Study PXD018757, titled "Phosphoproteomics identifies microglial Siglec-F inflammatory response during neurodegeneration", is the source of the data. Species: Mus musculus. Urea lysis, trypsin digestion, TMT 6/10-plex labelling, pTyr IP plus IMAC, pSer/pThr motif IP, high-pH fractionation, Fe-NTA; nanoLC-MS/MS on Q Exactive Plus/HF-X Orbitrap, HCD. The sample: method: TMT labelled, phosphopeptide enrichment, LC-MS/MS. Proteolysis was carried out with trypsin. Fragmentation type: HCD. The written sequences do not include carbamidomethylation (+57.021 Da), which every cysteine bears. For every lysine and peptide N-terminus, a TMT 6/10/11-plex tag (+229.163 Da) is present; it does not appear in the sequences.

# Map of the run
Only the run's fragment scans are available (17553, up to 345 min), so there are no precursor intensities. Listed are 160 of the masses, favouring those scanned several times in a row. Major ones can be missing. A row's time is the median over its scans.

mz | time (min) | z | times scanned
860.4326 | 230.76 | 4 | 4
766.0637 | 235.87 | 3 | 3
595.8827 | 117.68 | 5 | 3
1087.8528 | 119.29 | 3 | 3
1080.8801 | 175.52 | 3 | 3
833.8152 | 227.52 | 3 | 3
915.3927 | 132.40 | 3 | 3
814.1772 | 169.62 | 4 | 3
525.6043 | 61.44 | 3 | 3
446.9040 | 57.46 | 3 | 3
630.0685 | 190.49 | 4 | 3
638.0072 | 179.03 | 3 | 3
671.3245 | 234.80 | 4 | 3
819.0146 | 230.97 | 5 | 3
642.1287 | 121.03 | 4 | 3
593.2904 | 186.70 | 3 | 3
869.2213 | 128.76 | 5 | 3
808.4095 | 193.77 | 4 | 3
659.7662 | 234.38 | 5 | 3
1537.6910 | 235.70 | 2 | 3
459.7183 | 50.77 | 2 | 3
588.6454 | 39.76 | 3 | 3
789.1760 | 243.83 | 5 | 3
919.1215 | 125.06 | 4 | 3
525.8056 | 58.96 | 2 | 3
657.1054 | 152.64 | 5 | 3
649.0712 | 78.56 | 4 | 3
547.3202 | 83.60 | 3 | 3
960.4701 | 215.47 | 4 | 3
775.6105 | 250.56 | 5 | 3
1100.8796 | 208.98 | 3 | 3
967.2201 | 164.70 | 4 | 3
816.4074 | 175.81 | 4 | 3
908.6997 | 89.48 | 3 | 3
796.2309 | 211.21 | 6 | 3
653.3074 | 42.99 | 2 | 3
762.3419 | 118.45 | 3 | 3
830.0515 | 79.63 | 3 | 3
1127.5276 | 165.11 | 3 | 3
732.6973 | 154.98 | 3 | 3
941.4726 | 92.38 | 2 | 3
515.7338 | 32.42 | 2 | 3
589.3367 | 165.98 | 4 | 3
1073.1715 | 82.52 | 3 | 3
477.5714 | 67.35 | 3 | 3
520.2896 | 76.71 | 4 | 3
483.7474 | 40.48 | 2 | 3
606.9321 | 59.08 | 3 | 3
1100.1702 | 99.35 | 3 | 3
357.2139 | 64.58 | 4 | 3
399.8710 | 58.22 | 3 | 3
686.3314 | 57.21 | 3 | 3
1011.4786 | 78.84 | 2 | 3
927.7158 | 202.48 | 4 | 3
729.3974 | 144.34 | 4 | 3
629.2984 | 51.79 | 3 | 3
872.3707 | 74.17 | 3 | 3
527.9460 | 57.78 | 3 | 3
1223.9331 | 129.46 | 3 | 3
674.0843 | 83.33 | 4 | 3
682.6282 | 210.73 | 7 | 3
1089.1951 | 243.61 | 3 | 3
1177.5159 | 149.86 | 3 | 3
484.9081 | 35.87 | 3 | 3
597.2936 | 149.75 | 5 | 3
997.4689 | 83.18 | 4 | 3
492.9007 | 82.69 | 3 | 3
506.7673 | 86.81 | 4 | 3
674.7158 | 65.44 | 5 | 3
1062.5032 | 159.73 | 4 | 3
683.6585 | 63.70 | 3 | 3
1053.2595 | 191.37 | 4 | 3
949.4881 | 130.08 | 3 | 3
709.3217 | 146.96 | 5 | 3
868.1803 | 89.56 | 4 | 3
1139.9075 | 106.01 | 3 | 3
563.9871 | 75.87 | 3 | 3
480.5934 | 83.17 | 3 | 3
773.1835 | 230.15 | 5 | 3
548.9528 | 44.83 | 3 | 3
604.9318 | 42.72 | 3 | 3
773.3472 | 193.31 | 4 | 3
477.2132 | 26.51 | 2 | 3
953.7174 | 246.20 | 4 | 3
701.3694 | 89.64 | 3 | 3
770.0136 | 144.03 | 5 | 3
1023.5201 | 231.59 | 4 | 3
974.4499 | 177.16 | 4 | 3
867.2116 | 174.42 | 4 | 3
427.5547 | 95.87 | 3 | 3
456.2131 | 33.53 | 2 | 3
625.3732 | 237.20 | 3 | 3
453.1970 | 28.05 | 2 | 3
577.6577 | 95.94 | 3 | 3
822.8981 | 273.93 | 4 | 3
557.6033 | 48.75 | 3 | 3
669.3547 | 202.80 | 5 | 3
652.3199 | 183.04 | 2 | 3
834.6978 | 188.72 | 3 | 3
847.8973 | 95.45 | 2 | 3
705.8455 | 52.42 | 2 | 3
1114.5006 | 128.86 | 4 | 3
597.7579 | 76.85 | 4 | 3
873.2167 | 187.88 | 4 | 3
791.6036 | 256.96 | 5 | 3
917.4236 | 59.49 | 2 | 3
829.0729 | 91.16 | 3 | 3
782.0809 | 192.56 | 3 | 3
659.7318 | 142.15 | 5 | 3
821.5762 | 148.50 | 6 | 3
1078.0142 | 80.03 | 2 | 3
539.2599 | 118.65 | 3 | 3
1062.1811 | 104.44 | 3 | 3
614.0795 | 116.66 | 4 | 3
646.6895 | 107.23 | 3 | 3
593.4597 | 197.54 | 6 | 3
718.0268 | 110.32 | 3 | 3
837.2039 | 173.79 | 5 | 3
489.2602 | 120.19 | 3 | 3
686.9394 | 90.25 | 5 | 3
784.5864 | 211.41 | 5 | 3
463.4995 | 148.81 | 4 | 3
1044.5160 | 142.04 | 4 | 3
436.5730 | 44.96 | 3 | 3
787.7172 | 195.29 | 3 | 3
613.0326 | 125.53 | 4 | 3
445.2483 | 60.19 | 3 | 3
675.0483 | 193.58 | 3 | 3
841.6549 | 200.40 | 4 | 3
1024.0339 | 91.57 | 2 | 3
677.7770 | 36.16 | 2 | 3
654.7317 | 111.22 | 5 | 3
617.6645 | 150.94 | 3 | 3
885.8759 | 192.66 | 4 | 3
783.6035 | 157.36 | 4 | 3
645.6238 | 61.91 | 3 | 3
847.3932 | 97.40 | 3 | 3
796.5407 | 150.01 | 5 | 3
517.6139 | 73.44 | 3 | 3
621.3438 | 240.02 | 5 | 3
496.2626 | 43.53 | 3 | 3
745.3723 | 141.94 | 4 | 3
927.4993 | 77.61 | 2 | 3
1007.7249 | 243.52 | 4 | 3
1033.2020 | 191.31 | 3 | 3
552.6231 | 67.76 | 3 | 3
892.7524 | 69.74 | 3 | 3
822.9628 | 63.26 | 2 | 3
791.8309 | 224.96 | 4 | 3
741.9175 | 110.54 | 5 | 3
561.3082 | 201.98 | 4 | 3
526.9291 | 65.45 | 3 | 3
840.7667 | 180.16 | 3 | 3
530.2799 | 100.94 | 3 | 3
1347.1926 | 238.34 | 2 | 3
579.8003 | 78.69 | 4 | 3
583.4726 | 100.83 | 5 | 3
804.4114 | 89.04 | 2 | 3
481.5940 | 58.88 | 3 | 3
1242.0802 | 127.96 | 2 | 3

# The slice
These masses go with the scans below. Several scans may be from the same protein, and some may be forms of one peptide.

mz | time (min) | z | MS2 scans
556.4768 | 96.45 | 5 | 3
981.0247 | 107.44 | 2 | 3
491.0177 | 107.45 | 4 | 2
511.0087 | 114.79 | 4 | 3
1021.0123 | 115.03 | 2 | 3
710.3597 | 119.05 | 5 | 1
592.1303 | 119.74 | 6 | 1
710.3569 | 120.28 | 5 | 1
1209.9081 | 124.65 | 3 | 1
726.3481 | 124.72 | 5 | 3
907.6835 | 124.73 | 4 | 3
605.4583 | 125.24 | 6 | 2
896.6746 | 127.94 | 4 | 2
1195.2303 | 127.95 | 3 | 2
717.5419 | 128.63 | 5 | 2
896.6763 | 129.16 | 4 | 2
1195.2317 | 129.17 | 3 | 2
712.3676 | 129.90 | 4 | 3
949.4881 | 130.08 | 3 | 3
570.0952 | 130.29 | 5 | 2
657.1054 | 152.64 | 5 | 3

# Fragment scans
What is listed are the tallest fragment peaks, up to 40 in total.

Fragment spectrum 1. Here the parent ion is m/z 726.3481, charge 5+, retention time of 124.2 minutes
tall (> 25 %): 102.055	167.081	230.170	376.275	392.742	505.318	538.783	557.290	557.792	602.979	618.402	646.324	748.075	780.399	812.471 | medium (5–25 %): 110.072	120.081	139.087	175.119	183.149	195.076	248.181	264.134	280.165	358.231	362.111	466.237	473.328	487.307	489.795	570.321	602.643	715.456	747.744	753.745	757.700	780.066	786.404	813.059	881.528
Proposed sequence: DVSDERLS(ph)PAKSPSLS(ph)PS(ph)PPS(ph)PIEK (25%); DVSDERLS(ph)PAKS(ph)PSLSPS(ph)PPS(ph)PIEK (25%); DVSDERLS(ph)PAKS(ph)PSLS(ph)PSPPS(ph)PIEK (20%); DVSDERLS(ph)PAKSPS(ph)LSPS(ph)PPS(ph)PIEK (5%)
Identified fragments for the first candidate:
* 102.055 = immonium E
* 230.170 = tag ion
* 358.231 = y4 2+
* 362.111 = internal PS(ph)P
* 376.275 = y1
* 392.742 = y5-H3PO4 2+
* 466.237 = b6 2+
* 487.307 = y2-H2O
* 489.795 = y7-H3PO4 2+
* 505.318 = y2
* 538.783 = y7 2+
* 557.290 = b8-H3PO4 2+
* 557.792 = b8-H3PO4 2+ 13C
* 618.402 = y3
* 646.324 = b4
* 715.456 = y4
* 881.528 = y6-H3PO4

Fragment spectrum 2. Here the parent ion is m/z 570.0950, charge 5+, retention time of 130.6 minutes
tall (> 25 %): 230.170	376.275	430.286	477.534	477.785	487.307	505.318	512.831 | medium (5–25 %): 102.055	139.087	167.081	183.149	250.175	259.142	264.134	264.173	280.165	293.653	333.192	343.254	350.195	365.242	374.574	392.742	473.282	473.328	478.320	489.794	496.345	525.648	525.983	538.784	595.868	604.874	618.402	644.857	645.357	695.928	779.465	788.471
Proposed sequence: LSPAKS(ph)PSLSPS(ph)PPS(ph)PIEK (50%); LSPAKS(ph)PSLS(ph)PSPPS(ph)PIEK (35%); LSPAKS(ph)PS(ph)LSPSPPS(ph)PIEK (5%)
Identified fragments for the first candidate:
* 102.055 = immonium E
* 230.170 = tag ion
* 343.254 = b1
* 376.275 = y1
* 392.742 = y5-H3PO4 2+
* 430.286 = b2
* 478.320 = b5 2+
* 487.307 = y2-H2O
* 489.794 = y7-H3PO4 2+
* 505.318 = y2
* 512.831 = b6-H3PO4 2+
* 538.784 = y7 2+
* 604.874 = b8-H3PO4 2+
* 618.402 = y3
* 644.857 = b8-H2O 2+
* 645.357 = b8-H2O 2+ 13C

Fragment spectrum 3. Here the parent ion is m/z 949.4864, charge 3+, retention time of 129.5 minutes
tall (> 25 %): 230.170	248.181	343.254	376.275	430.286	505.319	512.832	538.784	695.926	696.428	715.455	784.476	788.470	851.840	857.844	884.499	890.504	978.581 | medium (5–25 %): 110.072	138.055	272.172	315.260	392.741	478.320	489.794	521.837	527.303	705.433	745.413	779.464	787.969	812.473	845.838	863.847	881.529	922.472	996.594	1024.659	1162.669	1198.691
Proposed sequence: LSPAKS(ph)PSLS(ph)PSPPS(ph)PIEK (75%); LSPAKS(ph)PS(ph)LSPSPPS(ph)PIEK (10%); LSPAKS(ph)PSLSPS(ph)PPS(ph)PIEK (5%)
Identified fragments for the first candidate:
* 230.170 = tag ion
* 315.260 = a1
* 343.254 = b1
* 376.275 = y1
* 392.741 = y5-H3PO4 2+
* 430.286 = b2
* 478.320 = b5 2+
* 489.794 = y7-H3PO4 2+
* 505.319 = y2
* 512.832 = b6-H3PO4 2+
* 538.784 = y7 2+
* 715.455 = y4
* 784.476 = y5-H3PO4
* 881.529 = y6-H3PO4
* 978.581 = y7-H3PO4
* 1024.659 = b6-H3PO4
* 1162.669 = y9-H3PO4

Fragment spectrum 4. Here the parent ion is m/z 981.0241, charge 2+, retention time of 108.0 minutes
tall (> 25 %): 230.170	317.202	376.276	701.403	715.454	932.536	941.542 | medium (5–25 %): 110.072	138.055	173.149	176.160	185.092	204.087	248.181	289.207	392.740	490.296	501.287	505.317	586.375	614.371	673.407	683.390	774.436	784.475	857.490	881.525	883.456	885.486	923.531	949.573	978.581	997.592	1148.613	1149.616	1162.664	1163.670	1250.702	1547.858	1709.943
Proposed sequence: SPSLSPSPPS(ph)PIEK (99%)
Identified fragments:
* 185.092 = internal PS
* 230.170 = tag ion
* 289.207 = a1
* 317.202 = b1
* 376.276 = y1
* 501.287 = b3
* 505.317 = y2
* 586.375 = a4
* 614.371 = b4
* 673.407 = a5
* 683.390 = b5-H2O
* 701.403 = b5
* 715.454 = y4
* 784.475 = y5-H3PO4
* 857.490 = a7
* 881.525 = y6-H3PO4
* 885.486 = b7
* 978.581 = y7-H3PO4
* 1148.613 = b10-H3PO4
* 1162.664 = y9-H3PO4

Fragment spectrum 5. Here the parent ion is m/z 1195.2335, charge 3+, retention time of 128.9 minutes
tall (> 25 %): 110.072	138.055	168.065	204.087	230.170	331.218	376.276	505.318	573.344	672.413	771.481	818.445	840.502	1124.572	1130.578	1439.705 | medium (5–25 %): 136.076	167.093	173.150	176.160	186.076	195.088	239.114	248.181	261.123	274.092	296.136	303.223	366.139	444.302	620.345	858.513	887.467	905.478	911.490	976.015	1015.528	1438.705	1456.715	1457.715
Proposed sequence: TLEVVSPS(ph)QSVTGSAGHT(ph)PYYQSPTDEK (15%); TLEVVSPSQSVTGSAGHT(ph)PYYQS(ph)PTDEK (10%); TLEVVSPS(ph)QSVTGSAGHTPYYQS(ph)PTDEK (10%); TLEVVSPSQS(ph)VTGSAGHT(ph)PYYQSPTDEK (5%)
Identified fragments for the first candidate:
* 110.072 = immonium H
* 136.076 = immonium Y
* 167.093 = internal GH-CO
* 195.088 = internal GH
* 230.170 = tag ion
* 261.123 = internal PY
* 303.223 = a1
* 331.218 = b1
* 376.276 = y1
* 444.302 = b2
* 505.318 = y2
* 573.344 = b3
* 620.345 = y3
* 672.413 = b4
* 771.481 = b5
* 818.445 = y5
* 840.502 = b6-H2O
* 858.513 = b6
* 887.467 = y6-H2O
* 905.478 = y6
* 1015.528 = y7-H2O
* 1438.705 = y10-H2O
* 1439.705 = y10-H2O 13C
* 1456.715 = y10
* 1457.715 = y10 13C

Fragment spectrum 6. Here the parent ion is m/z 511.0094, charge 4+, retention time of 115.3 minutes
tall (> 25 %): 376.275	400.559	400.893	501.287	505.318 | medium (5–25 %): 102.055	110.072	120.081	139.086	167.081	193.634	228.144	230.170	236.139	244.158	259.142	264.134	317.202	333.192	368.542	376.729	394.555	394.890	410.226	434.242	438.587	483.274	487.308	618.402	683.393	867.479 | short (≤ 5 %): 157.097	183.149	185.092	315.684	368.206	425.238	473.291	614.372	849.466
Compared with scan 4, this peptide measures about 79.97 Da heavier. The peaks in common include that scan's b1, b3, b4, y1 and y2.
Proposed sequence: SPSLS(ph)PSPPS(ph)PIEK (75%); SPSLSPS(ph)PPS(ph)PIEK (25%)
Identified fragments for the first candidate:
* 102.055 = immonium E
* 230.170 = tag ion
* 244.158 = y2-H2O 2+
* 317.202 = b1
* 376.275 = y1
* 473.291 = a3
* 483.274 = b3-H2O
* 487.308 = y2-H2O
* 501.287 = b3
* 505.318 = y2
* 614.372 = b4
* 618.402 = y3
* 683.393 = b5-H3PO4
* 867.479 = b7-H3PO4

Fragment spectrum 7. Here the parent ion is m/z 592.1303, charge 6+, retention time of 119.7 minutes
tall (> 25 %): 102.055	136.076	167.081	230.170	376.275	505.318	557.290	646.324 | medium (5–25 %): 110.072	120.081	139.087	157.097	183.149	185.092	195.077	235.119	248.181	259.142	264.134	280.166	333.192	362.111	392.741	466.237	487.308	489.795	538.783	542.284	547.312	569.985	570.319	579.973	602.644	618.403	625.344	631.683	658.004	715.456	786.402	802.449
Proposed sequence: DVSDERLS(ph)PAKSPSLSPS(ph)PPS(ph)PIEK (30%); DVSDERLS(ph)PAKSPSLS(ph)PSPPS(ph)PIEK (25%); DVSDERLS(ph)PAKS(ph)PSLSPSPPS(ph)PIEK (25%); DVSDERLS(ph)PAKSPS(ph)LSPSPPS(ph)PIEK (5%)
Identified fragments for the first candidate:
* 102.055 = immonium E
* 157.097 = internal SP-CO
* 167.081 = internal SP-H2O
* 185.092 = internal SP
* 230.170 = tag ion
* 362.111 = internal PS(ph)P
* 376.275 = y1
* 392.741 = y5-H3PO4 2+
* 466.237 = b6 2+
* 487.308 = y2-H2O
* 489.795 = y7-H3PO4 2+
* 505.318 = y2
* 538.783 = y7 2+
* 557.290 = b8-H3PO4 2+
* 618.403 = y3
* 646.324 = b4
* 715.456 = y4

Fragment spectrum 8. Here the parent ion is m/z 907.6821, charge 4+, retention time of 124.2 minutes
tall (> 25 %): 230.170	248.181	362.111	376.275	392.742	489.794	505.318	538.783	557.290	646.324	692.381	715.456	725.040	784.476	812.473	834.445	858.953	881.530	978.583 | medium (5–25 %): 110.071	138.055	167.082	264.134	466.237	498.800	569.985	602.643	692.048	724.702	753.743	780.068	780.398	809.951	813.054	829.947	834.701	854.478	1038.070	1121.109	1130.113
Proposed sequence: DVSDERLS(ph)PAKSPSLS(ph)PS(ph)PPS(ph)PIEK (30%); DVSDERLS(ph)PAKS(ph)PSLSPS(ph)PPS(ph)PIEK (25%); DVSDERLS(ph)PAKS(ph)PSLS(ph)PSPPS(ph)PIEK (20%); DVSDERLS(ph)PAKSPS(ph)LSPS(ph)PPS(ph)PIEK (5%)
Identified fragments for the first candidate:
* 230.170 = tag ion
* 362.111 = internal PS(ph)P
* 376.275 = y1
* 392.742 = y5-H3PO4 2+
* 466.237 = b6 2+
* 489.794 = y7-H3PO4 2+
* 505.318 = y2
* 538.783 = y7 2+
* 557.290 = b8-H3PO4 2+
* 646.324 = b4
* 715.456 = y4
* 784.476 = y5-H3PO4
* 881.530 = y6-H3PO4
* 978.583 = y7-H3PO4

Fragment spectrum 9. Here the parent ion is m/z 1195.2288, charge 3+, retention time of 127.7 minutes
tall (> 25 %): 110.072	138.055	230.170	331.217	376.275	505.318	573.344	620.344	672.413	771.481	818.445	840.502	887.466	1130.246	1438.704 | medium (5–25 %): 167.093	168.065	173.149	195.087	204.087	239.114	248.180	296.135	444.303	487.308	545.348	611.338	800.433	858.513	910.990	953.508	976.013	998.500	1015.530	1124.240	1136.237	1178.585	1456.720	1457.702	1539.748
Proposed sequence: TLEVVSPS(ph)QSVTGSAGHTPYYQS(ph)PTDEK (45%); TLEVVSPSQS(ph)VTGSAGHTPYYQS(ph)PTDEK (20%); TLEVVSPSQSVTGS(ph)AGHTPYYQS(ph)PTDEK (15%); TLEVVSPSQSVT(ph)GSAGHTPYYQS(ph)PTDEK (10%)
Identified fragments for the first candidate:
* 110.072 = immonium H
* 167.093 = internal GH-CO
* 195.087 = internal GH
* 230.170 = tag ion
* 239.114 = internal HT
* 296.135 = internal GHT
* 331.217 = b1
* 376.275 = y1
* 444.303 = b2
* 487.308 = y2-H2O
* 505.318 = y2
* 545.348 = a3
* 573.344 = b3
* 620.344 = y3
* 672.413 = b4
* 771.481 = b5
* 800.433 = y5-H2O
* 818.445 = y5
* 840.502 = b6-H2O
* 858.513 = b6
* 887.466 = y6-H3PO4
* 1015.530 = y7-H3PO4
* 1178.585 = y8-H3PO4
* 1438.704 = y10-H3PO4
* 1539.748 = y11-H3PO4

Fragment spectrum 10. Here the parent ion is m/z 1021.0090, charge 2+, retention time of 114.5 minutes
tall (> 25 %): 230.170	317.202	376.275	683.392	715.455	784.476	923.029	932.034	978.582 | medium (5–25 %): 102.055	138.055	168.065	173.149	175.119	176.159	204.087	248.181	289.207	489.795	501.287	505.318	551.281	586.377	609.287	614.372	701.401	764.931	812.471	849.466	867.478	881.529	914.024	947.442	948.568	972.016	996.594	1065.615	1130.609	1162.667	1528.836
Relative to scan 4, the neutral mass is about 79.97 Da heavier. Shared peaks include scan 4's b1, b3, b4, y1, y2 and y4.
Proposed sequence: SPSLS(ph)PSPPS(ph)PIEK (98%)
Identified fragments:
* 102.055 = immonium E
* 230.170 = tag ion
* 289.207 = a1
* 317.202 = b1
* 376.275 = y1
* 489.795 = y7-H3PO4 2+
* 501.287 = b3
* 505.318 = y2
* 586.377 = a4
* 614.372 = b4
* 683.392 = b5-H3PO4
* 715.455 = y4
* 784.476 = y5-H3PO4
* 867.478 = b7-H3PO4
* 881.529 = y6-H3PO4
* 947.442 = b7-H2O
* 972.016 = precursor-H3PO4 2+
* 978.582 = y7-H3PO4
* 1065.615 = y8-H3PO4
* 1162.667 = y9-H3PO4

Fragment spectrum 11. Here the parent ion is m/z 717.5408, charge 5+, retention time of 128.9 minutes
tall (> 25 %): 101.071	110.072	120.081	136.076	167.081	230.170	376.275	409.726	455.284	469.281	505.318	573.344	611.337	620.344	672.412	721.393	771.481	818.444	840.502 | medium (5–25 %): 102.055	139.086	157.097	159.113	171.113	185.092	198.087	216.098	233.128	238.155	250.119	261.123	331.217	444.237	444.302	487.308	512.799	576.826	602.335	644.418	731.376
Proposed sequence: TLEVVS(ph)PSQSVTGSAGHTPYYQS(ph)PTDEK (70%); TLEVVS(ph)PSQSVTGSAGHT(ph)PYYQSPTDEK (5%)
Identified fragments for the first candidate:
* 101.071 = immonium Q
* 102.055 = immonium E
* 110.072 = immonium H
* 136.076 = immonium Y
* 157.097 = internal PS-CO
* 167.081 = internal PS-H2O
* 185.092 = internal PS
* 198.087 = internal SQ-H2O
* 216.098 = internal SQ
* 230.170 = tag ion
* 233.128 = internal PY-CO
* 261.123 = internal PY
* 331.217 = b1
* 376.275 = y1
* 409.726 = y5 2+
* 444.237 = y6-H3PO4 2+
* 444.302 = b2
* 487.308 = y2-H2O
* 505.318 = y2
* 573.344 = b3
* 602.335 = y3-H2O
* 620.344 = y3
* 644.418 = a4
* 672.412 = b4
* 721.393 = y4
* 771.481 = b5
* 818.444 = y5
* 840.502 = b6-H3PO4

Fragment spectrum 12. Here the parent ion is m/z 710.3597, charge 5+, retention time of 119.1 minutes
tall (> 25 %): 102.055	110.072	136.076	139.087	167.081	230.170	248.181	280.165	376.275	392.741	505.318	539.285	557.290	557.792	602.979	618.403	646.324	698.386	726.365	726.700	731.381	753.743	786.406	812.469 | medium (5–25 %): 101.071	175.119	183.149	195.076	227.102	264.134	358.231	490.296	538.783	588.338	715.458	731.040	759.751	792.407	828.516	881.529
Proposed sequence: DVSDERLS(ph)PAKSPSLS(ph)PSPPS(ph)PIEK (30%); DVSDERLS(ph)PAKS(ph)PSLSPSPPS(ph)PIEK (25%); DVSDERLS(ph)PAKSPSLSPS(ph)PPS(ph)PIEK (20%); DVSDERLS(ph)PAKSPS(ph)LSPSPPS(ph)PIEK (5%)
Identified fragments for the first candidate:
* 102.055 = immonium E
* 230.170 = tag ion
* 358.231 = y4 2+
* 376.275 = y1
* 392.741 = y5-H3PO4 2+
* 505.318 = y2
* 538.783 = y7 2+
* 539.285 = y7 2+ 13C
* 557.290 = b8-H3PO4 2+
* 557.792 = b8-H3PO4 2+ 13C
* 618.403 = y3
* 646.324 = b4
* 715.458 = y4
* 881.529 = y6-H3PO4

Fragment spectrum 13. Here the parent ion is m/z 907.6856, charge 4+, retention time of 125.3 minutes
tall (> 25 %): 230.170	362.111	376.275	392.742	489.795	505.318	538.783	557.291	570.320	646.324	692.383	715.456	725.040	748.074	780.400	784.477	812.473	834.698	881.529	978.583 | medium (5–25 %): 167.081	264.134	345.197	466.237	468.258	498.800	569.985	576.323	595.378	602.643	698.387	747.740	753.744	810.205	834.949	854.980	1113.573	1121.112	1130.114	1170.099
Proposed sequence: DVSDERLS(ph)PAKSPSLS(ph)PS(ph)PPS(ph)PIEK (30%); DVSDERLS(ph)PAKS(ph)PSLSPS(ph)PPS(ph)PIEK (25%); DVSDERLS(ph)PAKS(ph)PSLS(ph)PSPPS(ph)PIEK (20%); DVSDERLS(ph)PAKSPS(ph)LSPS(ph)PPS(ph)PIEK (5%)
Identified fragments for the first candidate:
* 230.170 = tag ion
* 345.197 = b1
* 362.111 = internal PS(ph)P
* 376.275 = y1
* 392.742 = y5-H3PO4 2+
* 466.237 = b6 2+
* 489.795 = y7-H3PO4 2+
* 505.318 = y2
* 538.783 = y7 2+
* 557.291 = b8-H3PO4 2+
* 646.324 = b4
* 715.456 = y4
* 784.477 = y5-H3PO4
* 881.529 = y6-H3PO4
* 978.583 = y7-H3PO4
* 1113.573 = b8-H3PO4

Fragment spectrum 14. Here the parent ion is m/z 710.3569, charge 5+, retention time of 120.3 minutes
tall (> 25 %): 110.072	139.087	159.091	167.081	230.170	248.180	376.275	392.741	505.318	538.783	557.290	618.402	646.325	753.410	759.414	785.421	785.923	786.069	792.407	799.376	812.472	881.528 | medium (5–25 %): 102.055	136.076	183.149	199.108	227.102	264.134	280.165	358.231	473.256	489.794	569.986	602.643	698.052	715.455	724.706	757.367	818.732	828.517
Proposed sequence: DVSDERLS(ph)PAKSPSLS(ph)PSPPS(ph)PIEK (25%); DVSDERLS(ph)PAKSPSLSPS(ph)PPS(ph)PIEK (25%); DVSDERLS(ph)PAKS(ph)PSLSPSPPS(ph)PIEK (20%); DVSDERLS(ph)PAKSPS(ph)LSPSPPS(ph)PIEK (5%)
Identified fragments for the first candidate:
* 102.055 = immonium E
* 230.170 = tag ion
* 358.231 = y4 2+
* 376.275 = y1
* 392.741 = y5-H3PO4 2+
* 489.794 = y7-H3PO4 2+
* 505.318 = y2
* 538.783 = y7 2+
* 557.290 = b8-H3PO4 2+
* 618.402 = y3
* 646.325 = b4
* 715.455 = y4
* 881.528 = y6-H3PO4

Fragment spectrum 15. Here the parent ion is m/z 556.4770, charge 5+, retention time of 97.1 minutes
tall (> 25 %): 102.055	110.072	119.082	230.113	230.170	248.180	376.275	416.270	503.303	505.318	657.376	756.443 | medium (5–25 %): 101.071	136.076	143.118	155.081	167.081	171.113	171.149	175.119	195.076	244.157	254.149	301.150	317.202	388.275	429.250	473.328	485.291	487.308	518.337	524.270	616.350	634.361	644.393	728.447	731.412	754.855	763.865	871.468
Proposed sequence: SVSPGVTQAVVEEHCAS(ph)PEEK (99%)
Identified fragments:
* 101.071 = immonium Q
* 102.055 = immonium E
* 110.072 = immonium H
* 143.118 = internal AV-CO
* 155.081 = internal PG
* 171.113 = internal AV
* 230.113 = internal TQ
* 230.170 = tag ion
* 244.157 = y2-H2O 2+
* 254.149 = internal PGV
* 301.150 = internal TQA
* 317.202 = b1
* 376.275 = y1
* 388.275 = a2
* 416.270 = b2
* 485.291 = b3-H2O
* 487.308 = y2-H2O
* 503.303 = b3
* 505.318 = y2
* 616.350 = y3-H2O
* 634.361 = y3
* 657.376 = b5
* 728.447 = a6
* 731.412 = y4
* 756.443 = b6
* 871.468 = y6-H3PO4

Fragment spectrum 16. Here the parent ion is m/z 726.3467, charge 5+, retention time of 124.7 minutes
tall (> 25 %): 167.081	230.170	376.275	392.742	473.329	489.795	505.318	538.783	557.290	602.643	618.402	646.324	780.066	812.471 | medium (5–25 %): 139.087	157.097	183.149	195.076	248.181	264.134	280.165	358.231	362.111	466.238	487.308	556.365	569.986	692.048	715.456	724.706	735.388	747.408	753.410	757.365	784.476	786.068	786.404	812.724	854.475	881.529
Proposed sequence: DVSDERLS(ph)PAKSPSLS(ph)PS(ph)PPS(ph)PIEK (25%); DVSDERLS(ph)PAKS(ph)PSLSPS(ph)PPS(ph)PIEK (25%); DVSDERLS(ph)PAKS(ph)PSLS(ph)PSPPS(ph)PIEK (20%); DVSDERLS(ph)PAKSPS(ph)LSPS(ph)PPS(ph)PIEK (5%)
Identified fragments for the first candidate:
* 230.170 = tag ion
* 358.231 = y4 2+
* 362.111 = internal PS(ph)P
* 376.275 = y1
* 392.742 = y5-H3PO4 2+
* 466.238 = b6 2+
* 487.308 = y2-H2O
* 489.795 = y7-H3PO4 2+
* 505.318 = y2
* 538.783 = y7 2+
* 557.290 = b8-H3PO4 2+
* 618.402 = y3
* 646.324 = b4
* 715.456 = y4
* 784.476 = y5-H3PO4
* 881.529 = y6-H3PO4

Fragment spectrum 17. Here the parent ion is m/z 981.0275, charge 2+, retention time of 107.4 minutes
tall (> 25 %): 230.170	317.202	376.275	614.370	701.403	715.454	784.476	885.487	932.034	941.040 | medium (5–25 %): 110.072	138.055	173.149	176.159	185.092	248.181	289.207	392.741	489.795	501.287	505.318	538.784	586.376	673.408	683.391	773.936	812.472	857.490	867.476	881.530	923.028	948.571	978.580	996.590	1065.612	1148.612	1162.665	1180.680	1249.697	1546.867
Same precursor as scan 4. Shared peaks include scan 4's b1, b3, b4, b5, b7, y1, y2 and y4.
Proposed sequence: SPSLSPSPPS(ph)PIEK (99%)
Identified fragments:
* 185.092 = internal PS
* 230.170 = tag ion
* 289.207 = a1
* 317.202 = b1
* 376.275 = y1
* 489.795 = y7-H3PO4 2+
* 501.287 = b3
* 505.318 = y2
* 538.784 = y7 2+
* 586.376 = a4
* 614.370 = b4
* 673.408 = a5
* 683.391 = b5-H2O
* 701.403 = b5
* 715.454 = y4
* 773.936 = y13-H3PO4 2+
* 784.476 = y5-H3PO4
* 857.490 = a7
* 867.476 = b7-H2O
* 881.530 = y6-H3PO4
* 885.487 = b7
* 932.034 = precursor-H3PO4 2+
* 978.580 = y7-H3PO4
* 1065.612 = y8-H3PO4
* 1148.612 = b10-H3PO4
* 1162.665 = y9-H3PO4
* 1249.697 = y10-H3PO4
* 1546.867 = y13-H3PO4

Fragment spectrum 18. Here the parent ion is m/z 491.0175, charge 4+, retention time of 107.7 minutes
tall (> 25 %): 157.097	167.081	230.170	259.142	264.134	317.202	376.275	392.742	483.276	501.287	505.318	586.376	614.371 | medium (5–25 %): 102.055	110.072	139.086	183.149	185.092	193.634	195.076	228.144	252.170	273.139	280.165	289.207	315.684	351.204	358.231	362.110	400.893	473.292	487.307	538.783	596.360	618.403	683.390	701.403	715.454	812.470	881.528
Same neutral mass as scan 17, at another charge and at about the same time. Shared peaks include scan 17's b1, b3, b4, b5, y1, y2, y4 and y7 2+.
Proposed sequence: SPSLSPSPPS(ph)PIEK (95%)
Identified fragments:
* 102.055 = immonium E
* 157.097 = internal PS-CO
* 167.081 = internal PS-H2O
* 185.092 = internal PS
* 230.170 = tag ion
* 289.207 = a1
* 317.202 = b1
* 358.231 = y4 2+
* 362.110 = internal PPS(ph)
* 376.275 = y1
* 392.742 = y5-H3PO4 2+
* 473.292 = a3
* 483.276 = b3-H2O
* 487.307 = y2-H2O
* 501.287 = b3
* 505.318 = y2
* 538.783 = y7 2+
* 586.376 = a4
* 596.360 = b4-H2O
* 614.371 = b4
* 618.403 = y3
* 683.390 = b5-H2O
* 701.403 = b5
* 715.454 = y4
* 881.528 = y6-H3PO4

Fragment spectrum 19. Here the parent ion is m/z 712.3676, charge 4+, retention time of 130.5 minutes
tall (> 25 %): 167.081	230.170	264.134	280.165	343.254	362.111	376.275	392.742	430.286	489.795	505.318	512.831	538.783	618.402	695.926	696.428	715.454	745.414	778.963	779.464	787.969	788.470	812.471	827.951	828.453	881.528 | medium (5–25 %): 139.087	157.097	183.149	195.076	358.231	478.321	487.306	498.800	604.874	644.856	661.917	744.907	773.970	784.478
Compared with scan 10, this peptide measures about 805.44 Da heavier. Recurring here: that scan's y1, y2 and y4.
Proposed sequence: LSPAKS(ph)PSLS(ph)PSPPS(ph)PIEK (60%); LSPAKS(ph)PSLSPS(ph)PPS(ph)PIEK (25%); LSPAKS(ph)PS(ph)LSPSPPS(ph)PIEK (15%)
Identified fragments for the first candidate:
* 230.170 = tag ion
* 343.254 = b1
* 358.231 = y4 2+
* 362.111 = internal PPS(ph)
* 376.275 = y1
* 392.742 = y5-H3PO4 2+
* 430.286 = b2
* 478.321 = b5 2+
* 487.306 = y2-H2O
* 489.795 = y7-H3PO4 2+
* 505.318 = y2
* 512.831 = b6-H3PO4 2+
* 538.783 = y7 2+
* 604.874 = b8-H3PO4 2+
* 618.402 = y3
* 644.856 = b8-H2O 2+
* 715.454 = y4
* 784.478 = y5-H3PO4
* 881.528 = y6-H3PO4

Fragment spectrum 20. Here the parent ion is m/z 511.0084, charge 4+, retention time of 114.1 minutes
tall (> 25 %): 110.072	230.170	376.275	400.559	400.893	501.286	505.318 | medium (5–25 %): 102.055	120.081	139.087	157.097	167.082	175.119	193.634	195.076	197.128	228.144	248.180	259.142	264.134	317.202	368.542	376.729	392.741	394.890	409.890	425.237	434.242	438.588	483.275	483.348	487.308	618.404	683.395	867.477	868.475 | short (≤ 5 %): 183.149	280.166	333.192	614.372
The same neutral mass as scan 10, in a different charge state and at about the same time. Shared peaks include scan 10's b1, b3, b4, y1 and y2.
Proposed sequence: SPSLS(ph)PSPPS(ph)PIEK (80%); SPSLSPS(ph)PPS(ph)PIEK (20%)
Identified fragments for the first candidate:
* 102.055 = immonium E
* 230.170 = tag ion
* 317.202 = b1
* 376.275 = y1
* 392.741 = y5-H3PO4 2+
* 483.275 = b3-H2O
* 487.308 = y2-H2O
* 501.286 = b3
* 505.318 = y2
* 614.372 = b4
* 618.404 = y3
* 683.395 = b5-H3PO4
* 867.477 = b7-H3PO4

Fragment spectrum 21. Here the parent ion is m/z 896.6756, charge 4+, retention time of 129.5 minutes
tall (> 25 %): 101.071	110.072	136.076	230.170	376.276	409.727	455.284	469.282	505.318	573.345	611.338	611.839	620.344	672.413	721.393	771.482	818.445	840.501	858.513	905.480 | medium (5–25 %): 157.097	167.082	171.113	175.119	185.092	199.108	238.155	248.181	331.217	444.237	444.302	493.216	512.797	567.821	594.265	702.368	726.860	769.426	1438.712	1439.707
Proposed sequence: TLEVVS(ph)PSQSVTGSAGHTPYYQS(ph)PTDEK (30%); TLEVVSPS(ph)QSVTGSAGHTPYYQS(ph)PTDEK (15%); TLEVVS(ph)PSQSVTGSAGHT(ph)PYYQSPTDEK (5%)
Identified fragments for the first candidate:
* 101.071 = immonium Q
* 110.072 = immonium H
* 136.076 = immonium Y
* 157.097 = internal PS-CO
* 167.082 = internal PS-H2O
* 171.113 = internal TP-CO
* 185.092 = internal PS
* 199.108 = internal TP
* 230.170 = tag ion
* 331.217 = b1
* 376.276 = y1
* 409.727 = y5 2+
* 444.237 = y6-H3PO4 2+
* 444.302 = b2
* 505.318 = y2
* 573.345 = b3
* 620.344 = y3
* 672.413 = b4
* 721.393 = y4
* 771.482 = b5
* 818.445 = y5
* 840.501 = b6-H3PO4
* 1438.712 = y10-H3PO4
* 1439.707 = y10-H3PO4 13C

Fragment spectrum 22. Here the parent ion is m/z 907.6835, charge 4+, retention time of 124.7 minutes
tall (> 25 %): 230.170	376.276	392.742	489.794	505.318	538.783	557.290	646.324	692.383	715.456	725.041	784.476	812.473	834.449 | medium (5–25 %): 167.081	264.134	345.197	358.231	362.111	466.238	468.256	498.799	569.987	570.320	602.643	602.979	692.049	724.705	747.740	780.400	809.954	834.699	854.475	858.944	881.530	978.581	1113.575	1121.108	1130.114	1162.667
Against scan 10, this peptide measures about 1586.70 Da heavier. The peaks in common include scan 10's y1, y2 and y4.
Proposed sequence: DVSDERLS(ph)PAKS(ph)PSLS(ph)PSPPS(ph)PIEK (50%); DVSDERLS(ph)PAKSPS(ph)LS(ph)PSPPS(ph)PIEK (15%); DVSDERLS(ph)PAKS(ph)PS(ph)LSPSPPS(ph)PIEK (10%); DVSDERLS(ph)PAKSPSLS(ph)PS(ph)PPS(ph)PIEK (5%)
Identified fragments for the first candidate:
* 230.170 = tag ion
* 345.197 = b1
* 358.231 = y4 2+
* 362.111 = internal PPS(ph)
* 376.276 = y1
* 392.742 = y5-H3PO4 2+
* 466.238 = b6 2+
* 489.794 = y7-H3PO4 2+
* 505.318 = y2
* 538.783 = y7 2+
* 557.290 = b8-H3PO4 2+
* 646.324 = b4
* 715.456 = y4
* 784.476 = y5-H3PO4
* 881.530 = y6-H3PO4
* 978.581 = y7-H3PO4
* 1113.575 = b8-H3PO4
* 1162.667 = y9-H3PO4

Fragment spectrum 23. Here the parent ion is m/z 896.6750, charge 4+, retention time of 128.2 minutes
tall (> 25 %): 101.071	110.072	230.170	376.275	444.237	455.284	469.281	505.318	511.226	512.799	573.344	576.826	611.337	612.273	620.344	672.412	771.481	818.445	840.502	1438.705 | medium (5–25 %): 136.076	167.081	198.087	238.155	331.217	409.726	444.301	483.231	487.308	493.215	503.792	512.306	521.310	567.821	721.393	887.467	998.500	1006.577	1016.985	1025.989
Proposed sequence: TLEVVS(ph)PSQSVTGSAGHTPYYQS(ph)PTDEK (90%)
Identified fragments:
* 101.071 = immonium Q
* 110.072 = immonium H
* 136.076 = immonium Y
* 230.170 = tag ion
* 331.217 = b1
* 376.275 = y1
* 409.726 = y5 2+
* 444.237 = y6-H3PO4 2+
* 444.301 = b2
* 487.308 = y2-H2O
* 505.318 = y2
* 573.344 = b3
* 620.344 = y3
* 672.412 = b4
* 721.393 = y4
* 771.481 = b5
* 818.445 = y5
* 840.502 = b6-H3PO4
* 887.467 = y6-H3PO4
* 1438.705 = y10-H3PO4

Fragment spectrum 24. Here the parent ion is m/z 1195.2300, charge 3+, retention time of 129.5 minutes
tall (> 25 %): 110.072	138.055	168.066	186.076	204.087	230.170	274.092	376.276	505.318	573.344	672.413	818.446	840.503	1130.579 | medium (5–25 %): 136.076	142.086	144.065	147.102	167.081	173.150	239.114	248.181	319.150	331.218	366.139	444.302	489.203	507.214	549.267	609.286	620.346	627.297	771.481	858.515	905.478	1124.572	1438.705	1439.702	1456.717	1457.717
Proposed sequence: TLEVVSPS(ph)QSVTGSAGHT(ph)PYYQSPTDEK (25%); TLEVVSPSQS(ph)VTGSAGHT(ph)PYYQSPTDEK (10%); TLEVVSPS(ph)QS(ph)VTGSAGHTPYYQSPTDEK (10%); TLEVVSPS(ph)QSVTGS(ph)AGHTPYYQSPTDEK (5%)
Identified fragments for the first candidate:
* 110.072 = immonium H
* 136.076 = immonium Y
* 230.170 = tag ion
* 331.218 = b1
* 376.276 = y1
* 444.302 = b2
* 505.318 = y2
* 573.344 = b3
* 620.346 = y3
* 672.413 = b4
* 771.481 = b5
* 818.446 = y5
* 840.503 = b6-H2O
* 858.515 = b6
* 905.478 = y6
* 1438.705 = y10-H2O
* 1439.702 = y10-NH3
* 1456.717 = y10
* 1457.717 = y10 13C

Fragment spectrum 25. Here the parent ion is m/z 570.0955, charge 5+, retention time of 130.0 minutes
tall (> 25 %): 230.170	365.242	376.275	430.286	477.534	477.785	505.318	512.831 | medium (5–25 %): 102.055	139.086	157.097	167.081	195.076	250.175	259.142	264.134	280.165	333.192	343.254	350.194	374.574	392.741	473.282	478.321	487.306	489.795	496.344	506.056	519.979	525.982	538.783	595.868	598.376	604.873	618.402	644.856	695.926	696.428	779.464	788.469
Against scan 18, this peptide measures about 885.40 Da heavier. Shared peaks include scan 18's y1, y2, y3 and y7 2+.
Proposed sequence: LSPAKS(ph)PSLSPS(ph)PPS(ph)PIEK (50%); LSPAKS(ph)PSLS(ph)PSPPS(ph)PIEK (35%); LSPAKS(ph)PS(ph)LSPSPPS(ph)PIEK (5%)
Identified fragments for the first candidate:
* 102.055 = immonium E
* 230.170 = tag ion
* 343.254 = b1
* 376.275 = y1
* 392.741 = y5-H3PO4 2+
* 430.286 = b2
* 478.321 = b5 2+
* 487.306 = y2-H2O
* 489.795 = y7-H3PO4 2+
* 505.318 = y2
* 512.831 = b6-H3PO4 2+
* 538.783 = y7 2+
* 598.376 = b4
* 604.873 = b8-H3PO4 2+
* 618.402 = y3
* 644.856 = b8-H2O 2+

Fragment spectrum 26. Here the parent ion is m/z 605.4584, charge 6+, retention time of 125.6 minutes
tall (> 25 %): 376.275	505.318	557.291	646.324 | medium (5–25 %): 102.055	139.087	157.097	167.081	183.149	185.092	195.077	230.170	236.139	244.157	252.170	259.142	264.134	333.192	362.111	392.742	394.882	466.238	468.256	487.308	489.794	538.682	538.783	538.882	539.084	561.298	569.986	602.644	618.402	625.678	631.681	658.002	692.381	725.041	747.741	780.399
Proposed sequence: DVSDERLS(ph)PAKSPSLS(ph)PS(ph)PPS(ph)PIEK (25%); DVSDERLS(ph)PAKS(ph)PSLSPS(ph)PPS(ph)PIEK (25%); DVSDERLS(ph)PAKS(ph)PSLS(ph)PSPPS(ph)PIEK (20%); DVSDERLS(ph)PAKSPS(ph)LSPS(ph)PPS(ph)PIEK (5%)
Identified fragments for the first candidate:
* 102.055 = immonium E
* 157.097 = internal SP-CO
* 167.081 = internal SP-H2O
* 185.092 = internal SP
* 230.170 = tag ion
* 244.157 = y2-H2O 2+
* 362.111 = internal PS(ph)P
* 376.275 = y1
* 392.742 = y5-H3PO4 2+
* 466.238 = b6 2+
* 487.308 = y2-H2O
* 489.794 = y7-H3PO4 2+
* 505.318 = y2
* 538.783 = y7 2+
* 557.291 = b8-H3PO4 2+
* 618.402 = y3
* 646.324 = b4

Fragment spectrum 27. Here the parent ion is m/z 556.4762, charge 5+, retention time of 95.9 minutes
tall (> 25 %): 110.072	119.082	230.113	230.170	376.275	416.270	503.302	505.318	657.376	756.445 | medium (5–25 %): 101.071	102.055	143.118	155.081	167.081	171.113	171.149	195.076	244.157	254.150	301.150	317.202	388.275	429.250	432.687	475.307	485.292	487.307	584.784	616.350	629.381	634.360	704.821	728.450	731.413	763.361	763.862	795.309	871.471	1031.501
Same precursor as scan 15. Shared peaks include that scan's b2, b3, b5, b6, y1, y2, y3 and y4.
Proposed sequence: SVSPGVTQAVVEEHCAS(ph)PEEK (99%)
Identified fragments:
* 101.071 = immonium Q
* 102.055 = immonium E
* 110.072 = immonium H
* 143.118 = internal AV-CO
* 155.081 = internal PG
* 171.113 = internal AV
* 230.113 = internal TQ
* 230.170 = tag ion
* 244.157 = y2-H2O 2+
* 254.150 = internal PGV
* 301.150 = internal TQA
* 317.202 = b1
* 376.275 = y1
* 388.275 = a2
* 416.270 = b2
* 475.307 = a3
* 485.292 = b3-H2O
* 487.307 = y2-H2O
* 503.302 = b3
* 505.318 = y2
* 584.784 = y8-H3PO4 2+
* 616.350 = y3-H2O
* 629.381 = a5
* 634.360 = y3
* 657.376 = b5
* 728.450 = a6
* 731.413 = y4
* 756.445 = b6
* 763.361 = y11-H3PO4 2+
* 763.862 = y11-H3PO4 2+ 13C
* 871.471 = y6-H3PO4
* 1031.501 = y7-H3PO4

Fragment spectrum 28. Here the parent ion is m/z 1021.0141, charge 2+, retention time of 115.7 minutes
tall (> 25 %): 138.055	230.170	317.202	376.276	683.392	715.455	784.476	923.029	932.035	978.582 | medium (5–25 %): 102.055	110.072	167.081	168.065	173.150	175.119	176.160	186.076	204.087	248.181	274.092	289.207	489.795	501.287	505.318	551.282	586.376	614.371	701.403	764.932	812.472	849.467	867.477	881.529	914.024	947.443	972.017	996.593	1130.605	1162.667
The same precursor as scan 10. The peaks in common include that scan's b1, b3, b4, y1, y2 and y4.
Proposed sequence: SPSLS(ph)PSPPS(ph)PIEK (90%); SPSLSPS(ph)PPS(ph)PIEK (10%)
Identified fragments for the first candidate:
* 102.055 = immonium E
* 230.170 = tag ion
* 289.207 = a1
* 317.202 = b1
* 376.276 = y1
* 489.795 = y7-H3PO4 2+
* 501.287 = b3
* 505.318 = y2
* 586.376 = a4
* 614.371 = b4
* 683.392 = b5-H3PO4
* 715.455 = y4
* 784.476 = y5-H3PO4
* 867.477 = b7-H3PO4
* 881.529 = y6-H3PO4
* 947.443 = b7-H2O
* 972.017 = precursor-H3PO4 2+
* 978.582 = y7-H3PO4
* 1162.667 = y9-H3PO4

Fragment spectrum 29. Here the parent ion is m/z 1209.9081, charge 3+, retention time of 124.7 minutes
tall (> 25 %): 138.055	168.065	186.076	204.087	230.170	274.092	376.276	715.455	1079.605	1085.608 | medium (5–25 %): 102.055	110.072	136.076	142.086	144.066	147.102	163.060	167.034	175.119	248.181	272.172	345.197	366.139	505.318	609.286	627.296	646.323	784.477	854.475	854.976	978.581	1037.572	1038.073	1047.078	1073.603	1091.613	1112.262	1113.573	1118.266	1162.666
Proposed sequence: DVSDERLS(ph)PAKS(ph)PSLS(ph)PSPPS(ph)PIEK (45%); DVSDERLS(ph)PAKSPS(ph)LS(ph)PSPPS(ph)PIEK (15%); DVSDERLS(ph)PAKS(ph)PS(ph)LSPSPPS(ph)PIEK (10%); DVSDERLSPAKS(ph)PS(ph)LS(ph)PSPPS(ph)PIEK (5%)
Identified fragments for the first candidate:
* 102.055 = immonium E
* 230.170 = tag ion
* 345.197 = b1
* 376.276 = y1
* 505.318 = y2
* 646.323 = b4
* 715.455 = y4
* 784.477 = y5-H3PO4
* 978.581 = y7-H3PO4
* 1113.573 = b8-H3PO4
* 1162.666 = y9-H3PO4

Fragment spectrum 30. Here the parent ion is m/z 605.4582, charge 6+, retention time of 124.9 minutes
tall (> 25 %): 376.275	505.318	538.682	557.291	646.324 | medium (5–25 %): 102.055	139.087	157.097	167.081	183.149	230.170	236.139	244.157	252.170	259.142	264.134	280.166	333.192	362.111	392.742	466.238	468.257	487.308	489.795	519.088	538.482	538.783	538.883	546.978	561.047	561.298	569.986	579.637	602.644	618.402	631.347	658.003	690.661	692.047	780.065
Proposed sequence: DVSDERLS(ph)PAKSPSLS(ph)PS(ph)PPS(ph)PIEK (25%); DVSDERLS(ph)PAKS(ph)PSLSPS(ph)PPS(ph)PIEK (25%); DVSDERLS(ph)PAKS(ph)PSLS(ph)PSPPS(ph)PIEK (15%); DVSDERLS(ph)PAKSPS(ph)LSPS(ph)PPS(ph)PIEK (5%)
Identified fragments for the first candidate:
* 102.055 = immonium E
* 230.170 = tag ion
* 244.157 = y2-H2O 2+
* 362.111 = internal PS(ph)P
* 376.275 = y1
* 392.742 = y5-H3PO4 2+
* 466.238 = b6 2+
* 487.308 = y2-H2O
* 489.795 = y7-H3PO4 2+
* 505.318 = y2
* 538.783 = y7 2+
* 557.291 = b8-H3PO4 2+
* 579.637 = b11 3+
* 618.402 = y3
* 646.324 = b4

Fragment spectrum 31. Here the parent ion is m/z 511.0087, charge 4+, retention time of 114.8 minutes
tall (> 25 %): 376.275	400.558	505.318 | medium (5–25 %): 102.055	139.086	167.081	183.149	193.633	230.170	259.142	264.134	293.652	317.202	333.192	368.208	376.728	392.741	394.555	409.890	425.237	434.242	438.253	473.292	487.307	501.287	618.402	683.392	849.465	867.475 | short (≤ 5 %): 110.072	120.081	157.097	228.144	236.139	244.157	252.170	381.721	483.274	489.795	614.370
Same neutral mass as scan 10, in a different charge state and at about the same time. The peaks in common include that scan's b1, b3, b4, y1 and y2.
Proposed sequence: SPSLS(ph)PSPPS(ph)PIEK (70%); SPSLSPS(ph)PPS(ph)PIEK (30%)
Identified fragments for the first candidate:
* 102.055 = immonium E
* 230.170 = tag ion
* 244.157 = y2-H2O 2+
* 317.202 = b1
* 376.275 = y1
* 392.741 = y5-H3PO4 2+
* 473.292 = a3
* 483.274 = b3-H2O
* 487.307 = y2-H2O
* 489.795 = y7-H3PO4 2+
* 501.287 = b3
* 505.318 = y2
* 614.370 = b4
* 618.402 = y3
* 683.392 = b5-H3PO4
* 867.475 = b7-H3PO4

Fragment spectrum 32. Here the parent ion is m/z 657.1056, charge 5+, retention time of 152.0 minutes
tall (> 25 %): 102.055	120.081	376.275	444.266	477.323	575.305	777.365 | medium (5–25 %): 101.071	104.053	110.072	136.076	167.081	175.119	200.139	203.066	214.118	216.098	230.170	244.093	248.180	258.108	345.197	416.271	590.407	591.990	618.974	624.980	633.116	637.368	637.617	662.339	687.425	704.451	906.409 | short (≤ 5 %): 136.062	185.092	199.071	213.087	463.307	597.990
Proposed sequence: DVMSDETNNEETES(ph)PSQEFVNITK (60%); DVMSDETNNEETESPS(ph)QEFVNITK (15%); DVMSDETNNEET(ph)ESPSQEFVNITK (5%); DVMSDET(ph)NNEETESPSQEFVNITK (5%)
Identified fragments for the first candidate:
* 101.071 = immonium Q
* 102.055 = immonium E
* 104.053 = immonium M
* 120.081 = immonium F
* 167.081 = internal PS-H2O
* 185.092 = internal PS
* 203.066 = internal SD
* 214.118 = internal VN
* 216.098 = internal TN
* 230.170 = tag ion
* 244.093 = internal NE
* 258.108 = internal QE
* 345.197 = b1
* 376.275 = y1
* 416.271 = a2
* 444.266 = b2
* 477.323 = y2
* 575.305 = b3
* 590.407 = y3
* 662.339 = b4
* 687.425 = y4-NH3
* 704.451 = y4
* 777.365 = b5
* 906.409 = b6

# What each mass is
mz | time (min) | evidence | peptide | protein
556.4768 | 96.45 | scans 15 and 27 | SVSPGVTQAVVEEHCAS(ph)PEEK | Map1b
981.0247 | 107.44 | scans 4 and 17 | SPSLSPSPPS(ph)PIEK | Map1b
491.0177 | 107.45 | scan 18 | SPSLSPSPPS(ph)PIEK | Map1b
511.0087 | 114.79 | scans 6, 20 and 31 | SPSLS(ph)PSPPS(ph)PIEK (site uncertain) | Map1b
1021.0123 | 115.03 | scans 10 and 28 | SPSLS(ph)PSPPS(ph)PIEK | Map1b
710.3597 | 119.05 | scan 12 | DVSDERLS(ph)PAKSPSLS(ph)PSPPS(ph)PIEK (site uncertain) | Map1b
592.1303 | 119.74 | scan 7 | DVSDERLS(ph)PAKSPSLSPS(ph)PPS(ph)PIEK (site uncertain) | Map1b
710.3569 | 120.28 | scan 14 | DVSDERLS(ph)PAKSPSLS(ph)PSPPS(ph)PIEK (only a guess) | Map1b, if the peptide is right
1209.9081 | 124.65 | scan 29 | DVSDERLS(ph)PAKS(ph)PSLS(ph)PSPPS(ph)PIEK (only a guess) | Map1b, if the peptide is right
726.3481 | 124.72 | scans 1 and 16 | DVSDERLS(ph)PAKSPSLS(ph)PS(ph)PPS(ph)PIEK (only a guess) | Map1b, if the peptide is right
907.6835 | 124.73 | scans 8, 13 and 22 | DVSDERLS(ph)PAKS(ph)PSLS(ph)PSPPS(ph)PIEK (uncertain) | Map1b, if the peptide is right
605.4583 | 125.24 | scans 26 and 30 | DVSDERLS(ph)PAKSPSLS(ph)PS(ph)PPS(ph)PIEK (only a guess) | Map1b, if the peptide is right
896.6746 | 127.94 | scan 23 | TLEVVS(ph)PSQSVTGSAGHTPYYQS(ph)PTDEK | Map1b
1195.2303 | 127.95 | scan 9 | TLEVVSPS(ph)QSVTGSAGHTPYYQS(ph)PTDEK (site uncertain) | Map1b
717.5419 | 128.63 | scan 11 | TLEVVS(ph)PSQSVTGSAGHTPYYQS(ph)PTDEK (uncertain) | Map1b, if the peptide is right
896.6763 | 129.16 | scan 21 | TLEVVS(ph)PSQSVTGSAGHTPYYQS(ph)PTDEK (only a guess) | Map1b, if the peptide is right
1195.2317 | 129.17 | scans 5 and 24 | TLEVVSPS(ph)QSVTGSAGHT(ph)PYYQSPTDEK (only a guess) | Map1b, if the peptide is right
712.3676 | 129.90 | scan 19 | LSPAKS(ph)PSLS(ph)PSPPS(ph)PIEK (site uncertain) | Map1b
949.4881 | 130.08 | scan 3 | LSPAKS(ph)PSLS(ph)PSPPS(ph)PIEK (site uncertain) | Map1b
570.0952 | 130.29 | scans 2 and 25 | LSPAKS(ph)PSLSPS(ph)PPS(ph)PIEK (site uncertain) | Map1b
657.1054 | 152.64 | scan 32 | DVMSDETNNEETES(ph)PSQEFVNITK (site uncertain) | Map1b

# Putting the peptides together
- Scans 2, 3, 4, 6, 7, 9, 10, 12, 15, 17, 18, 19, 20, 23, 25, 27, 28, 31 and 32: 6 peptides of Microtubule-associated protein 1B (Map1b, P14873). These scans cover residues 1138-1161, 1240-1264 and 1291-1339 of its 2464 residues. Scans 1, 5, 8, 11, 13, 14, 16, 21, 22, 24, 26, 29 and 30 may belong here too.